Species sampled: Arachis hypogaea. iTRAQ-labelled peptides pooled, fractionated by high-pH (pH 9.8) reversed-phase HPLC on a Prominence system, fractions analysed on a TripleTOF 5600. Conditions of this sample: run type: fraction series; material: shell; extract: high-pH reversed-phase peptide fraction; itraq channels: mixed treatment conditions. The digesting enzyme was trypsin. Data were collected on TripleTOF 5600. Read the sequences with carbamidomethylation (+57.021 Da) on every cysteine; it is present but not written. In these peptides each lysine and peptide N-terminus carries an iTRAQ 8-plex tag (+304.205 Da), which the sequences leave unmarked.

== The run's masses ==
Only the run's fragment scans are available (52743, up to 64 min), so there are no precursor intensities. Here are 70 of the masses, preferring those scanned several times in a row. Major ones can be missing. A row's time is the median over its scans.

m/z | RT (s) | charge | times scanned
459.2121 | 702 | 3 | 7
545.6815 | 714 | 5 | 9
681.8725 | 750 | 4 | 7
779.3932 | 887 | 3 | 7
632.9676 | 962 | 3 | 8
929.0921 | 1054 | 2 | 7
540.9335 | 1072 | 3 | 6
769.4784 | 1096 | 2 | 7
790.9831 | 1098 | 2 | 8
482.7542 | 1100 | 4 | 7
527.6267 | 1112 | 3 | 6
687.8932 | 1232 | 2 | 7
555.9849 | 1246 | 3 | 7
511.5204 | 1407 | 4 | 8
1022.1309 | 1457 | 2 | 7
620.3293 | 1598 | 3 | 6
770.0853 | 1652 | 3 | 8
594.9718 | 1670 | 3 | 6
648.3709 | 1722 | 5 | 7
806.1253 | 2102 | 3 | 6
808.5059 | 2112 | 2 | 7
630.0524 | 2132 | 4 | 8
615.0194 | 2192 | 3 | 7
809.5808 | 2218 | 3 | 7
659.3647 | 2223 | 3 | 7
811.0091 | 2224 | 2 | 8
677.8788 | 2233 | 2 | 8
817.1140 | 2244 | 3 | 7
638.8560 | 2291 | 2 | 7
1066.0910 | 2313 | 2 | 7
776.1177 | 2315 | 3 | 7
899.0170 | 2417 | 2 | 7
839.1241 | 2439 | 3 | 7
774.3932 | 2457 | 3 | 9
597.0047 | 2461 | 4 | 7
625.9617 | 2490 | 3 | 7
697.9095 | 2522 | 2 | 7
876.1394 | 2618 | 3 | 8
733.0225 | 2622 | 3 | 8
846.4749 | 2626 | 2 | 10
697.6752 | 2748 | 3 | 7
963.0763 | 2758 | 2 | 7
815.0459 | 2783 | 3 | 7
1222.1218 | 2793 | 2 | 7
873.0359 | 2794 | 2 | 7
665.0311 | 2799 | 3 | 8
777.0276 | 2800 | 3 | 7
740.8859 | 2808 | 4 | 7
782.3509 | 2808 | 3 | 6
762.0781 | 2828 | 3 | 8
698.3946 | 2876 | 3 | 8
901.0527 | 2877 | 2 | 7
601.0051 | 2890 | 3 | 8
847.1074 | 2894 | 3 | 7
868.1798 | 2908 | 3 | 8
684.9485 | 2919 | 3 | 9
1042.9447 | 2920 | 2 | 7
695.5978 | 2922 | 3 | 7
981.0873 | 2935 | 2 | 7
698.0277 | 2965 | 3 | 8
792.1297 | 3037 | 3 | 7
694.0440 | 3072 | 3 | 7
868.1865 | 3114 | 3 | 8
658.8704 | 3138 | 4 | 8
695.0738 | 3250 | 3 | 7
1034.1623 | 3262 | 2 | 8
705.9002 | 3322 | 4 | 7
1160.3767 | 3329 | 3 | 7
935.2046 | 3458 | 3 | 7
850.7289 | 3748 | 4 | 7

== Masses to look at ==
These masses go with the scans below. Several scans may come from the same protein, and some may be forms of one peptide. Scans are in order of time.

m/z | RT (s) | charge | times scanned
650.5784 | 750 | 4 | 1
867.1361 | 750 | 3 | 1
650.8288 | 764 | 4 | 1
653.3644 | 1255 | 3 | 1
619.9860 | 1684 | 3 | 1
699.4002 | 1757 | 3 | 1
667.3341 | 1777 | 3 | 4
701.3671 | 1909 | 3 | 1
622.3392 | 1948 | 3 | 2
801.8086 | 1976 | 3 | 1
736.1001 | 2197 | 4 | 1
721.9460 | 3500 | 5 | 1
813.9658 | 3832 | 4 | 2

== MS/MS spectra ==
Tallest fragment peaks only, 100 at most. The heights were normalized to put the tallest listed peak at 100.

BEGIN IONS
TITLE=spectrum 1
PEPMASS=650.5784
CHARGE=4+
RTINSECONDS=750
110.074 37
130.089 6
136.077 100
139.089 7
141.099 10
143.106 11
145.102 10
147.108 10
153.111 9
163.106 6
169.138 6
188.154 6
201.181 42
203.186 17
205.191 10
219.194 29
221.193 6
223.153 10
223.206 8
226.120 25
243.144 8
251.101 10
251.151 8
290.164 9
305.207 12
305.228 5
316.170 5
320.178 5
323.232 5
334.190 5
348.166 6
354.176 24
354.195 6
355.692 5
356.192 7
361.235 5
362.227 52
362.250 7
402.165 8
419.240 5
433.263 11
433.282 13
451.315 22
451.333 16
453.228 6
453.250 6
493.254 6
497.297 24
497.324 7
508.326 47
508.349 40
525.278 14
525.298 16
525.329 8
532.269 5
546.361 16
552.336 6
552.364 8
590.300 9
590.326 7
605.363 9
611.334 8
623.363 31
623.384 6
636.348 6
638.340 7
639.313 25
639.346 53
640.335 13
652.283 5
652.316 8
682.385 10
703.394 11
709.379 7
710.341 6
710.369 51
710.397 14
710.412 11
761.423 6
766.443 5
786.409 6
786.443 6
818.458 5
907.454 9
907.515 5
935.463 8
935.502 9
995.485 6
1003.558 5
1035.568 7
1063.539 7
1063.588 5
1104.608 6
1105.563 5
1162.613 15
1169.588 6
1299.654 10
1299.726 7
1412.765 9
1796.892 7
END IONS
Leading candidate: GYNAPQQVHITQGDYDGK 99%
Protein: Purple acid phosphatase (Ahy_A01g001269, A0A445EMV2)
Assigned peaks: 136.077 (imm(Y)); 354.176 (internal PQQ); 356.192 (internal QQV); 362.227 (b1); 451.315 (y1); 497.297 (a2); 508.349 (y2); 525.298 (b2); 590.300 (internal PQQVH); 605.363 (y3-H2O); 611.334 (a3); 623.363 (y3); 639.346 (b3); 710.369 (b4); 786.443 (y4); 907.454 (b14++); 935.502 (b6); 1063.539 (b7); 1162.613 (b8); 1169.588 (y8-H2O); 1299.654 (b9); 1412.765 (b10); 1796.892 (b14-NH3)

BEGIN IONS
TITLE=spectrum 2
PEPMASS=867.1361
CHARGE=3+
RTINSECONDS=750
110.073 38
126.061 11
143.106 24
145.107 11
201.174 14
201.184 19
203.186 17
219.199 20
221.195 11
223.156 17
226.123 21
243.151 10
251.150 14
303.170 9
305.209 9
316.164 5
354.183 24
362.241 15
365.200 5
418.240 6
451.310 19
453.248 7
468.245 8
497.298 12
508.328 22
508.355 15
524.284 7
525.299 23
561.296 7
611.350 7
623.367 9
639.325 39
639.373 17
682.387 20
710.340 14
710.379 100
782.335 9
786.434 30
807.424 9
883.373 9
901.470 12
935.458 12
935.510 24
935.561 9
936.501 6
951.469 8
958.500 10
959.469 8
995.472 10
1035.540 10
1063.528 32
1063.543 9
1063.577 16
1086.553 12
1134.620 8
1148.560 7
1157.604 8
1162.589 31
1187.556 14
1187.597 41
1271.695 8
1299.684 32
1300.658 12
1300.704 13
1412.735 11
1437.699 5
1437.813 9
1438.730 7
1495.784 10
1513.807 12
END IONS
Same neutral mass as scan 1, at another charge and at about the same time. The peaks in common include that scan's b2, b4, b7, b10, y1, y3 and y4.
Leading candidate: GYNAPQQVHITQGDYDGK 99%
Protein: Purple acid phosphatase (Ahy_A01g001269, A0A445EMV2)
Assigned peaks: 110.073 (imm(H)); 362.241 (b1); 451.310 (y1); 453.248 (internal PQQV); 497.298 (a2); 525.299 (b2); 611.350 (a3); 623.367 (y3); 682.387 (a4); 710.379 (b4); 786.434 (y4); 807.424 (b5); 901.470 (y5); 1063.543 (b7); 1086.553 (y7); 1187.597 (y8); 1299.684 (b9); 1300.658 (y9); 1412.735 (b10); 1437.699 (y10); 1495.784 (b11-H2O); 1513.807 (b11)

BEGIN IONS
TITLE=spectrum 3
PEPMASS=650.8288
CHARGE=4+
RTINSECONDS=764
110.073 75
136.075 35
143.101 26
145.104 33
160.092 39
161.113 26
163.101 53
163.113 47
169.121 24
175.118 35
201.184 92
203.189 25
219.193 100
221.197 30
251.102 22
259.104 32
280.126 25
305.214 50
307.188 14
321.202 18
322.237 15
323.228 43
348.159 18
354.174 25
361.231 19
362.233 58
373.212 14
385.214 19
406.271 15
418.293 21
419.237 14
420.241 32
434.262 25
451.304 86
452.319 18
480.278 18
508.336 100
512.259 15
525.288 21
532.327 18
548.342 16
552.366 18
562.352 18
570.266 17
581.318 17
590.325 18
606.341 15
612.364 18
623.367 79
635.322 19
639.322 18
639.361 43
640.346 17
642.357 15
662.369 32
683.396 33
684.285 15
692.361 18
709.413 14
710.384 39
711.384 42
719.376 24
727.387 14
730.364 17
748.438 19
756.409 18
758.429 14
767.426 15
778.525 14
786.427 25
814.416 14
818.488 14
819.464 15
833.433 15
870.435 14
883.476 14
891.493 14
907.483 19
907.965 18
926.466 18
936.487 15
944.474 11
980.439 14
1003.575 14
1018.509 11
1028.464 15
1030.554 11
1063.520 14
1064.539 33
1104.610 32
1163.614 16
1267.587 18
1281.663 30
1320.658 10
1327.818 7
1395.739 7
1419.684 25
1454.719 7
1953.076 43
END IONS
Compared with scan 2, the neutral mass is about 0.90 Da heavier. Recurring here: that scan's b1, b2, b4, y3 and y4.
Leading candidate: GYNAPQ[Deamidated]QVHITQGDYDGK 65% or GYNAPQQ[Deamidated]VHITQGDYDGK 35%
Protein: Purple acid phosphatase (Ahy_A01g001269, A0A445EMV2)
Assigned peaks for the first candidate: 110.073 (imm(H)); 136.075 (imm(Y)); 305.214 (whole tag); 362.233 (b1); 385.214 (y4-NH3++); 508.336 (y2); 525.288 (b2); 606.341 (y3-NH3); 623.367 (y3); 692.361 (b4-H2O); 710.384 (b4); 719.376 (y10++); 786.427 (y4); 907.965 (b14++); 936.487 (b6); 1064.539 (b7); 1163.614 (b8); 1395.739 (b10-H2O)

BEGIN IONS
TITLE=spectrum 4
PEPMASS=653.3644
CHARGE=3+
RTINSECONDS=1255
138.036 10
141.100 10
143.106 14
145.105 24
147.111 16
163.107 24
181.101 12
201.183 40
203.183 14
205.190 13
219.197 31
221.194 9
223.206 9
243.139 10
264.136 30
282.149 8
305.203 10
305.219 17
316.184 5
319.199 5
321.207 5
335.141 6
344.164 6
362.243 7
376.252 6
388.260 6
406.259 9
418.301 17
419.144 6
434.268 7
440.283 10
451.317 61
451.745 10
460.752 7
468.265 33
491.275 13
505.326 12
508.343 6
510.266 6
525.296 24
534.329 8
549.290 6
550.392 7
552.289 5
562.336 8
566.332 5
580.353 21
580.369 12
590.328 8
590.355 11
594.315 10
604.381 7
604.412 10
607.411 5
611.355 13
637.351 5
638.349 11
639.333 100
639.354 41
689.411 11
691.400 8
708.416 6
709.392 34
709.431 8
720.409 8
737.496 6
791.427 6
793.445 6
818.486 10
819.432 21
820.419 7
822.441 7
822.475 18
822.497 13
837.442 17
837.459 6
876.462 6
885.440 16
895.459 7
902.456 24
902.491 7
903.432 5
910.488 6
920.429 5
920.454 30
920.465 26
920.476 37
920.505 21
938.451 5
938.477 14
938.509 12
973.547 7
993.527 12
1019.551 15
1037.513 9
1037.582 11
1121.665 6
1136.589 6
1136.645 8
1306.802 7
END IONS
Leading candidate: YGNPTTVVLEEK 99%
Protein: plant cystathionine gamma-synthase (Ahy_A10g047649, A0A445B325)
Assigned peaks: 440.283 (a1); 451.317 (y1); 525.296 (b2); 580.353 (y2); 611.355 (a3); 639.333 (b3); 691.400 (y3-H2O); 708.416 (y10-H2O++); 709.392 (y3); 819.432 (b5-H2O); 820.419 (b5-NH3); 822.497 (y4); 837.442 (b5); 910.488 (a6); 920.476 (b6-H2O); 938.477 (b6); 1019.551 (b7-H2O); 1121.665 (y7); 1136.645 (b8)

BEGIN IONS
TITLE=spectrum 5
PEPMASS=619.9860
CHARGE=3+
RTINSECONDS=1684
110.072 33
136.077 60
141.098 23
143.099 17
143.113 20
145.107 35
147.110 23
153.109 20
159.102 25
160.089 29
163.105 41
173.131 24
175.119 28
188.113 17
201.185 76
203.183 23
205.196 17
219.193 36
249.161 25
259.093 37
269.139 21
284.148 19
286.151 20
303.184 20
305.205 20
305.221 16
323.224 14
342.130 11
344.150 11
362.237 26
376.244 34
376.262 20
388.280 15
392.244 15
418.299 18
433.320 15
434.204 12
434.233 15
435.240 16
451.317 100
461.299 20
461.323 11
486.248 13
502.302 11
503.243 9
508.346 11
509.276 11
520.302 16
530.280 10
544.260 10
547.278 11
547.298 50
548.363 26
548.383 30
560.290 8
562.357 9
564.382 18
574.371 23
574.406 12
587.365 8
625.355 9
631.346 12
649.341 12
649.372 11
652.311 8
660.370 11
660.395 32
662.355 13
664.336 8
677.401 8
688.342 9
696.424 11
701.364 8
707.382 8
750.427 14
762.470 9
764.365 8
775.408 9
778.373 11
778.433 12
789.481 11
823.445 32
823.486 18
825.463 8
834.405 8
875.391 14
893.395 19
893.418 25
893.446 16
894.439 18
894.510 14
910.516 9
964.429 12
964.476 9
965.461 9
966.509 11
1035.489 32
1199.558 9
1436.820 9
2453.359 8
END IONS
Leading candidate: AGSEEDAAYILMQR 99%
Protein: Glutathione synthetase (Ahy_B06g081108, A0A444YK58)
Assigned peaks: 136.077 (imm(Y)); 175.119 (y1); 286.151 (y2-NH3); 376.244 (b1); 502.302 (b3-H2O); 520.302 (b3); 530.280 (y4-NH3); 547.298 (y4); 631.346 (b4-H2O); 649.341 (b4); 660.395 (y5); 778.373 (b5); 823.445 (y6); 875.391 (b6-H2O); 893.418 (b6); 1035.489 (b8)

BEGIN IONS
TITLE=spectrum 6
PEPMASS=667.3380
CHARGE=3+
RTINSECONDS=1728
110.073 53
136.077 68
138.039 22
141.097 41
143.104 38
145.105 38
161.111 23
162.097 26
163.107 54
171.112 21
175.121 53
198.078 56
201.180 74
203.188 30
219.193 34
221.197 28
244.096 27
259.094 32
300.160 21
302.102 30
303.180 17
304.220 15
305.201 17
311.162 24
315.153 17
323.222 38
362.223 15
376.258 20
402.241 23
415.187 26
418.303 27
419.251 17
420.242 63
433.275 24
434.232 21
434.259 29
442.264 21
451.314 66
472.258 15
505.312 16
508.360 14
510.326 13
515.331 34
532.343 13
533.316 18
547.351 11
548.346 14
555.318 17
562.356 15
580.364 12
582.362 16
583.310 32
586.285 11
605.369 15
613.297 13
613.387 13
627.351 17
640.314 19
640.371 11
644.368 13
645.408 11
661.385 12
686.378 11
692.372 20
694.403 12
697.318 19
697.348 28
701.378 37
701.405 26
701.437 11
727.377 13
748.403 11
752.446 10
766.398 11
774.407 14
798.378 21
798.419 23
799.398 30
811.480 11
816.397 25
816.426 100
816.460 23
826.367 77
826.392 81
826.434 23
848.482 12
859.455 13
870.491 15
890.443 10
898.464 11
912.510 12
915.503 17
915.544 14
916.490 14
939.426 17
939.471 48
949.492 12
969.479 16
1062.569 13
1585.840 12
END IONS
Leading candidate: DYGGELFVNGEIVQR 99%
Protein: Multiple organellar RNA editing factor 2 (Ahy_B09g097901, A0A444XQ41)
Assigned peaks: 136.077 (imm(Y)); 175.121 (y1); 303.180 (y2); 402.241 (y3); 420.242 (b1); 515.331 (y4); 555.318 (a2); 583.310 (b2); 627.351 (y5-NH3); 640.314 (b3); 644.368 (y5); 697.348 (b4); 701.405 (y6); 798.419 (y7-NH3); 826.392 (b5); 939.471 (b6)

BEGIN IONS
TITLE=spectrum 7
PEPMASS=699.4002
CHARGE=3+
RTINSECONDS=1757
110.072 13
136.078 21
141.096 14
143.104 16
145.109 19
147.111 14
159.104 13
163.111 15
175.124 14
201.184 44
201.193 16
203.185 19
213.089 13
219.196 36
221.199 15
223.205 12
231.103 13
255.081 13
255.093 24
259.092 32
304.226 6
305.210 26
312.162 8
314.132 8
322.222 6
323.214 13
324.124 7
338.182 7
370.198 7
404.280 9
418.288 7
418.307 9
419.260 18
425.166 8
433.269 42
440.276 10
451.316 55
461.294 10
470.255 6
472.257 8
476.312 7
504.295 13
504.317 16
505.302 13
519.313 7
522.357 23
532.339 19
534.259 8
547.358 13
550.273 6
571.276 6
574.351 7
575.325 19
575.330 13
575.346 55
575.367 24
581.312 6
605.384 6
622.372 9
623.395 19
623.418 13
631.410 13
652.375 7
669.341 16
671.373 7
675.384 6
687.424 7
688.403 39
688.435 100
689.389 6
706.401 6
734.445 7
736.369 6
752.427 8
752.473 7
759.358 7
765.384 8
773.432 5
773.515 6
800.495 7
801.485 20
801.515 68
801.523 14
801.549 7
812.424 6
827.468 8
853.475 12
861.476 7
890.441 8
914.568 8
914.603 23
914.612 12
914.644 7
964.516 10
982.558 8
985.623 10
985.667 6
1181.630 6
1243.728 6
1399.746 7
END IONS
Leading candidate: QAALLLAEETETAK 99%
Protein: DnaJ homolog subfamily C member (Ahy_B04g069245, A0A444ZC28)
Assigned peaks: 433.269 (b1); 451.316 (y1); 476.312 (a2); 504.317 (b2); 522.357 (y2); 547.358 (a3); 575.346 (b3); 605.384 (y3-H2O); 623.395 (y3); 688.435 (b4); 734.445 (y4-H2O); 752.427 (y11-H2O++); 773.515 (a5); 801.515 (b5); 914.603 (b6); 964.516 (y6-H2O); 985.623 (b7); 1243.728 (b9)

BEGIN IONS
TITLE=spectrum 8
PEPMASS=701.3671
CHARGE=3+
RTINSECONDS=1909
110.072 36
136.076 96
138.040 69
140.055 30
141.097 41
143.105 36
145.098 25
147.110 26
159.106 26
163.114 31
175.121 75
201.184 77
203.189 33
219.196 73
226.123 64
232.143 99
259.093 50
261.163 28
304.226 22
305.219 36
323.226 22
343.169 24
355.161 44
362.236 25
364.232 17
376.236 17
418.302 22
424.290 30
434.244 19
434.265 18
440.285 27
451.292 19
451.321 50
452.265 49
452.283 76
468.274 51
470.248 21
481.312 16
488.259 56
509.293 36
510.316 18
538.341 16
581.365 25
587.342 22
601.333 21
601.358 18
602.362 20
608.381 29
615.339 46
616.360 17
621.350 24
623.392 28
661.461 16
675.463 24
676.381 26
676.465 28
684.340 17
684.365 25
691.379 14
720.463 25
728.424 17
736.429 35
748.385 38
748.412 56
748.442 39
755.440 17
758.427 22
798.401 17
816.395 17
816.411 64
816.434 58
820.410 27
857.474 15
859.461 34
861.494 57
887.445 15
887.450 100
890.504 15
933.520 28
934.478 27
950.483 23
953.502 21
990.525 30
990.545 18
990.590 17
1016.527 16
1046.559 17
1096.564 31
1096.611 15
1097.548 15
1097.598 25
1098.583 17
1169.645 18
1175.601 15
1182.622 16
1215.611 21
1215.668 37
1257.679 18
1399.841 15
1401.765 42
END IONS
Leading candidate: FYSNAPQEIFIQQGR 99%
Protein: Cupin type-1 domain-containing protein (Ahy_B06g081740, A0A444YLX0)
Assigned peaks: 136.076 (imm(Y)); 175.121 (y1); 232.143 (y2); 343.169 (y3-NH3); 355.161 (internal PQE); 424.290 (a1); 452.283 (b1); 470.248 (y4-H2O); 488.259 (y4); 587.342 (a2); 601.333 (y5); 615.339 (b2); 684.365 (b3-H2O); 748.412 (y6); 798.401 (b4-H2O); 816.411 (b4); 859.461 (a5); 861.494 (y7); 887.450 (b5); 990.545 (y8); 1215.668 (y10)

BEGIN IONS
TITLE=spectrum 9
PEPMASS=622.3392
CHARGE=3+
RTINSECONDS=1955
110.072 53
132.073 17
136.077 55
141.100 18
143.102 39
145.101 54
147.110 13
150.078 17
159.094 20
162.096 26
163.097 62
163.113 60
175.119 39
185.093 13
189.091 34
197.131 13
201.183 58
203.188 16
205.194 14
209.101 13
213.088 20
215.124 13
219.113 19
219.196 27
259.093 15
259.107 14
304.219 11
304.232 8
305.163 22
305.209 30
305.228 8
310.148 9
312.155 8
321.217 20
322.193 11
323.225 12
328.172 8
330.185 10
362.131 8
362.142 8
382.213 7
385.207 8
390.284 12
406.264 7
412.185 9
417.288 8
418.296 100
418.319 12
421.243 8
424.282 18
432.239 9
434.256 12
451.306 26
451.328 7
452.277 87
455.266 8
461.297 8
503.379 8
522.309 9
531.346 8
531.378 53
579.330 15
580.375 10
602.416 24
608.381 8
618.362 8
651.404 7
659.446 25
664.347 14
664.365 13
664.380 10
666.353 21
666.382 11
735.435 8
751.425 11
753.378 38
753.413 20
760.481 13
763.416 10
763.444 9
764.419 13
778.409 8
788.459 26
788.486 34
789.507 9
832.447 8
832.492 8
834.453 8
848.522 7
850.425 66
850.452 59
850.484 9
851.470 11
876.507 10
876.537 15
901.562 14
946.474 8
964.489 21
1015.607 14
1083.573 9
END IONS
Leading candidate: LIAGELNPSSGTVFR 99%
Protein: ABC transporter domain-containing protein (Ahy_A09g046760, A0A445BQQ8)
Assigned peaks: 175.119 (y1); 305.163 (y2-NH3); 322.193 (y2); 418.296 (b1); 503.379 (a2); 522.309 (y4); 531.378 (b2); 579.330 (y5); 602.416 (b3); 659.446 (b4); 666.353 (y6); 753.378 (y7); 788.486 (b5); 832.447 (y8-H2O); 850.452 (y8); 901.562 (b6); 946.474 (y9-H2O); 964.489 (y9); 1015.607 (b7)

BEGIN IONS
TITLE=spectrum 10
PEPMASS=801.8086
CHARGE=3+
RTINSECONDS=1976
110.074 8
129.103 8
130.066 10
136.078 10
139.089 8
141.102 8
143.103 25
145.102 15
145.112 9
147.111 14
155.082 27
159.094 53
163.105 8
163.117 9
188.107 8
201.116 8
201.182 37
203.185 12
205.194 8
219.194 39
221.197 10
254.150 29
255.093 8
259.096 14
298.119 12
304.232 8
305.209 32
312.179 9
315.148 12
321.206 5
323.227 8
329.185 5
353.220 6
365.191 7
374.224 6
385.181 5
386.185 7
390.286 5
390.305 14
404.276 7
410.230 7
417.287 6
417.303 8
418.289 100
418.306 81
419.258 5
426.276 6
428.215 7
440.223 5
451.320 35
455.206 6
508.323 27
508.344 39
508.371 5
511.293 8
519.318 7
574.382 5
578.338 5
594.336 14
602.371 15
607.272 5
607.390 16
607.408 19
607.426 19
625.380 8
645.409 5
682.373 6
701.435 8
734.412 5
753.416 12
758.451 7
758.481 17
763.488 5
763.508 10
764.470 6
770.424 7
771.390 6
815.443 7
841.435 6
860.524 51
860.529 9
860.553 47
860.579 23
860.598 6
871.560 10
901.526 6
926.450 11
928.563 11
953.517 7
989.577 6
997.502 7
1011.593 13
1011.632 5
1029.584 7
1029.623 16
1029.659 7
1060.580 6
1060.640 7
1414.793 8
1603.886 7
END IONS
Leading candidate: IPSVGLGTWQAEPGVVGK 99%
Protein: NADP-dependent oxidoreductase domain-containing protein (Ahy_B02g060783, A0A445AJH5)
Assigned peaks: 159.094 (imm(W)); 254.150 (internal PGV); 353.220 (internal PGVV); 386.185 (internal WQA); 390.305 (a1); 418.289 (b1); 451.320 (y1); 508.344 (y2); 574.382 (a3); 602.371 (b3); 607.408 (y3); 758.481 (b5); 763.488 (y5); 860.553 (y6); 871.560 (b6); 901.526 (y15++); 928.563 (b7); 989.577 (y7); 1011.632 (b8-H2O); 1029.623 (b8); 1060.640 (y8); 1414.793 (b11)

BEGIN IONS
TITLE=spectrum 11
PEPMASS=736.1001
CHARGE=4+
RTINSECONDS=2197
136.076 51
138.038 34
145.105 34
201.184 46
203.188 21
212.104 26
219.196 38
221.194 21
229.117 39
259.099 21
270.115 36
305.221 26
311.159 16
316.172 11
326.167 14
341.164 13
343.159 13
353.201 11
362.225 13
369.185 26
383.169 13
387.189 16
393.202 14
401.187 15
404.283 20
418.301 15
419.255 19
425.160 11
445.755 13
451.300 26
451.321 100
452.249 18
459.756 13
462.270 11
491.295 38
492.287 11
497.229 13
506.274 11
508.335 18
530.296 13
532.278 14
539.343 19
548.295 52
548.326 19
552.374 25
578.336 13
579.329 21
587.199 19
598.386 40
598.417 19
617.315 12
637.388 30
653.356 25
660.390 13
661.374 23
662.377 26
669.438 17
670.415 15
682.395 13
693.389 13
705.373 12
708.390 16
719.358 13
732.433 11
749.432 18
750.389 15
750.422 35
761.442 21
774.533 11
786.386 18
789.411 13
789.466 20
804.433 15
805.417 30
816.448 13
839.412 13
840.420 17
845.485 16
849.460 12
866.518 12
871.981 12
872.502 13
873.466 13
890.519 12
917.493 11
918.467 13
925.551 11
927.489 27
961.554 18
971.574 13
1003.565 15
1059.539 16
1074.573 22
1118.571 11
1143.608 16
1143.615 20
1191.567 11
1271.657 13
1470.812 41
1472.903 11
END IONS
Leading candidate: GEGLQTIDMNQDNYMEEAFK 90%
Protein: 1,3-beta-glucan synthase (Ahy_A07g036037, A0A445CF14)
Assigned peaks: 136.076 (imm(Y)); 362.225 (b1); 451.321 (y1); 530.296 (b3-H2O); 548.295 (b3); 598.386 (y2); 661.374 (b4); 873.466 (b6-NH3); 927.489 (y5); 1003.565 (b7)

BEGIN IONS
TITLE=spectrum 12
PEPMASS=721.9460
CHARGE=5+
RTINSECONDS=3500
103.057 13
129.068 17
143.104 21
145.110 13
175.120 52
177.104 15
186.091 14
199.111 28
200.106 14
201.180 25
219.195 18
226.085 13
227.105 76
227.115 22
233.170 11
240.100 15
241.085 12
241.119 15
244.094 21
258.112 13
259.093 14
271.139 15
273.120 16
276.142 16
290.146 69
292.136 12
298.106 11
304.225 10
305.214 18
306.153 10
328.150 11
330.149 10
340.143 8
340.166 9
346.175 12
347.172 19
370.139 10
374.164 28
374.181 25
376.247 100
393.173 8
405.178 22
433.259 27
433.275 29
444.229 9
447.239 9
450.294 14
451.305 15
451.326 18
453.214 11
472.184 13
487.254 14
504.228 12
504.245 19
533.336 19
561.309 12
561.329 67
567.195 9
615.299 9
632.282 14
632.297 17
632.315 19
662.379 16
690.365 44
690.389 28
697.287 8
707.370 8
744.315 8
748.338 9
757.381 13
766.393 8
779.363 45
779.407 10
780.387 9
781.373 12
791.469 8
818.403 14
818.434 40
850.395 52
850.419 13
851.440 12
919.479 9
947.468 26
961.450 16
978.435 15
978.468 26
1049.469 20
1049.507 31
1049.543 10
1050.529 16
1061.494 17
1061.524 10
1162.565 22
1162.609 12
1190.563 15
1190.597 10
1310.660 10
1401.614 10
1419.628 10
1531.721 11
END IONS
Leading candidate: AGQEQENEGGNIFSGFTPEFLAQAFQVDDR 99%
Protein: Cupin type-1 domain-containing protein (Ahy_B06g081740, A0A444YLX0)
Assigned peaks: 175.120 (y1); 226.085 (internal EN-H2O); 227.105 (internal PE); 244.094 (internal EN); 271.139 (internal AQA); 273.120 (y2-NH3); 290.146 (y2); 305.214 (whole tag); 328.150 (internal TPE); 346.175 (internal FTP); 347.172 (internal QAF); 376.247 (b1); 405.178 (y3); 433.275 (b2); 487.254 (internal PEFL); 504.245 (y4); 533.336 (a3); 561.329 (b3); 632.297 (y5); 662.379 (a4); 690.365 (b4); 779.363 (y6); 818.434 (b5); 850.395 (y7); 919.479 (a6); 947.468 (b6); 961.450 (y8-NH3); 978.468 (y8); 1049.507 (y9); 1061.524 (b7); 1162.565 (y10); 1190.563 (b8); 1401.614 (b11-NH3); 1531.721 (b12)

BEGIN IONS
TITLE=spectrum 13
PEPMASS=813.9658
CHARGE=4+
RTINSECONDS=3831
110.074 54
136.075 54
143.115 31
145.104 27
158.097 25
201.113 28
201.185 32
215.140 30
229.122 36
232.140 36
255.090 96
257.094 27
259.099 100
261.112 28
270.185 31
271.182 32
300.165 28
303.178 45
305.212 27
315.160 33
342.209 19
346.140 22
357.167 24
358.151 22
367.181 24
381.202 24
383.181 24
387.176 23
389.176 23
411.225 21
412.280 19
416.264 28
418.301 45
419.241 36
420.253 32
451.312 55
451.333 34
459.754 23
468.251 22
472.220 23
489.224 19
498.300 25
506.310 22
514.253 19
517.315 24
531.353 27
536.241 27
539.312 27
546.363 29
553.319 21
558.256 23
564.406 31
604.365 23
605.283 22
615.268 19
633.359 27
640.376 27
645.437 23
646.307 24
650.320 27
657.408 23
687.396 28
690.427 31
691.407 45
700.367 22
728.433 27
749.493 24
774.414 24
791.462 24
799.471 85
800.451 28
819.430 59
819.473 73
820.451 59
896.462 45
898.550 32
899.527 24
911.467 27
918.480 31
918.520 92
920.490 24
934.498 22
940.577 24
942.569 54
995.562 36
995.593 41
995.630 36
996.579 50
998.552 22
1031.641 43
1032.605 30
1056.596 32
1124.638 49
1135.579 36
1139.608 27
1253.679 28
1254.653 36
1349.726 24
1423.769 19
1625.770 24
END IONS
Leading candidate: LQSGEVLTSELGVIVAVEEPVAAQLLAGR 99%
Protein: Amine oxidase domain-containing protein (Ahy_B03g062195, A0A444ZTE0)
Assigned peaks: 232.140 (y2); 303.178 (y3); 305.212 (whole tag); 416.264 (y4); 418.301 (b1); 498.300 (y10++); 546.363 (b2); 640.376 (y6-NH3); 657.408 (y6); 728.433 (y7); 799.471 (y8); 898.550 (y9); 918.520 (b6); 995.593 (y10); 1124.638 (y11); 1253.679 (y12); 1423.769 (y14)

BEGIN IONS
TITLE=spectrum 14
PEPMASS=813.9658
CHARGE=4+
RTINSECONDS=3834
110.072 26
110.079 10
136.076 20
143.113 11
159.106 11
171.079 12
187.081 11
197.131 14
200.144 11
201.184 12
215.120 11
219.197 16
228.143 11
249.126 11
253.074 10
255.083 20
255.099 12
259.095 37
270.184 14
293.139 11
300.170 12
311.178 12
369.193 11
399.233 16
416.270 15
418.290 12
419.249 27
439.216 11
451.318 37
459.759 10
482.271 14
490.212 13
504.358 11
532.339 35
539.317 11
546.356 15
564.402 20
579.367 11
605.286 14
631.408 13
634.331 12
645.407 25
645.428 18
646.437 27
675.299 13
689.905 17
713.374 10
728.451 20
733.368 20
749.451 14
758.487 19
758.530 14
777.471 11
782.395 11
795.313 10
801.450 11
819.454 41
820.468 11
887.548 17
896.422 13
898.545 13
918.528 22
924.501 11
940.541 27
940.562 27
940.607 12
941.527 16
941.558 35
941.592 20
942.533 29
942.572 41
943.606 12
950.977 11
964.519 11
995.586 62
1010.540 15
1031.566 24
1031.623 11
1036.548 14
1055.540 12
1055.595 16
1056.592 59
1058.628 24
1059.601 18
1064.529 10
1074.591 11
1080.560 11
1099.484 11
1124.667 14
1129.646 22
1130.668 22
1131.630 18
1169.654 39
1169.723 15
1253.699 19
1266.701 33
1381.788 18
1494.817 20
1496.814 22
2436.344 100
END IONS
The same precursor as scan 13 and at about the same time. Recurring here: scan 13's b1, b2, b6, y4, y9, y10 and y12.
Leading candidate: LQSGEVLTSELGVIVAVEEPVAAQLLAGR 90%
Protein: Amine oxidase domain-containing protein (Ahy_B03g062195, A0A444ZTE0)
Assigned peaks: 399.233 (y4-NH3); 416.270 (y4); 418.290 (b1); 546.356 (b2); 728.451 (y7); 801.450 (b5-H2O); 819.454 (b5); 898.545 (y9); 918.528 (b6); 995.586 (y10); 1031.623 (b7); 1124.667 (y11); 1253.699 (y12); 2436.344 (b21-H2O)

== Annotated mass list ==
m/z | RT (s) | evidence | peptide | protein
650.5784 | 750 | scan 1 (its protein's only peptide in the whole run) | GYNAPQQVHITQGDYDGK | Purple acid phosphatase (A0A445EMV2) (rests on one peptide)
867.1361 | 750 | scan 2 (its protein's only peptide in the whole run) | GYNAPQQVHITQGDYDGK | Purple acid phosphatase (A0A445EMV2) (rests on one peptide)
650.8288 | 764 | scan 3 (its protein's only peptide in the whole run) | GYNAPQ[Deamidated]QVHITQGDYDGK (site uncertain) | Purple acid phosphatase (A0A445EMV2) (rests on one peptide)
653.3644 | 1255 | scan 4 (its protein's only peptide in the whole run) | YGNPTTVVLEEK | plant cystathionine gamma-synthase (A0A445B325) (rests on one peptide)
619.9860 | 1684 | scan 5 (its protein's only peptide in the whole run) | AGSEEDAAYILMQR | Glutathione synthetase (A0A444YK58) (rests on one peptide)
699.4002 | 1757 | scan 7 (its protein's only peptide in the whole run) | QAALLLAEETETAK | DnaJ homolog subfamily C member (A0A444ZC28) (rests on one peptide)
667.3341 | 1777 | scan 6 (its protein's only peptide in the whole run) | DYGGELFVNGEIVQR | Multiple organellar RNA editing factor 2 (A0A444XQ41) (rests on one peptide)
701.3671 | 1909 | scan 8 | FYSNAPQEIFIQQGR | Cupin type-1 domain-containing protein (A0A444YLX0)
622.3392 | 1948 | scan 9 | LIAGELNPSSGTVFR | ABC transporter domain-containing protein (A0A445BQQ8)
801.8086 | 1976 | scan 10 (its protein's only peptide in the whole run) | IPSVGLGTWQAEPGVVGK | NADP-dependent oxidoreductase domain-containing protein (A0A445AJH5) (rests on one peptide)
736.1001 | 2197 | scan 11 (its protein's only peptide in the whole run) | GEGLQTIDMNQDNYMEEAFK | 1,3-beta-glucan synthase (A0A445CF14) (rests on one peptide)
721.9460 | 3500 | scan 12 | AGQEQENEGGNIFSGFTPEFLAQAFQVDDR | Cupin type-1 domain-containing protein (A0A444YLX0)
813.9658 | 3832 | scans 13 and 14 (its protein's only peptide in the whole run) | LQSGEVLTSELGVIVAVEEPVAAQLLAGR | Amine oxidase domain-containing protein (A0A444ZTE0) (rests on one peptide)

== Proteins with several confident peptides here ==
- Scans 8 and 12: 2 peptides of Cupin type-1 domain-containing protein (Ahy_B06g081740, A0A444YLX0). These scans cover residues 119-133 and 283-312 of its 571 residues.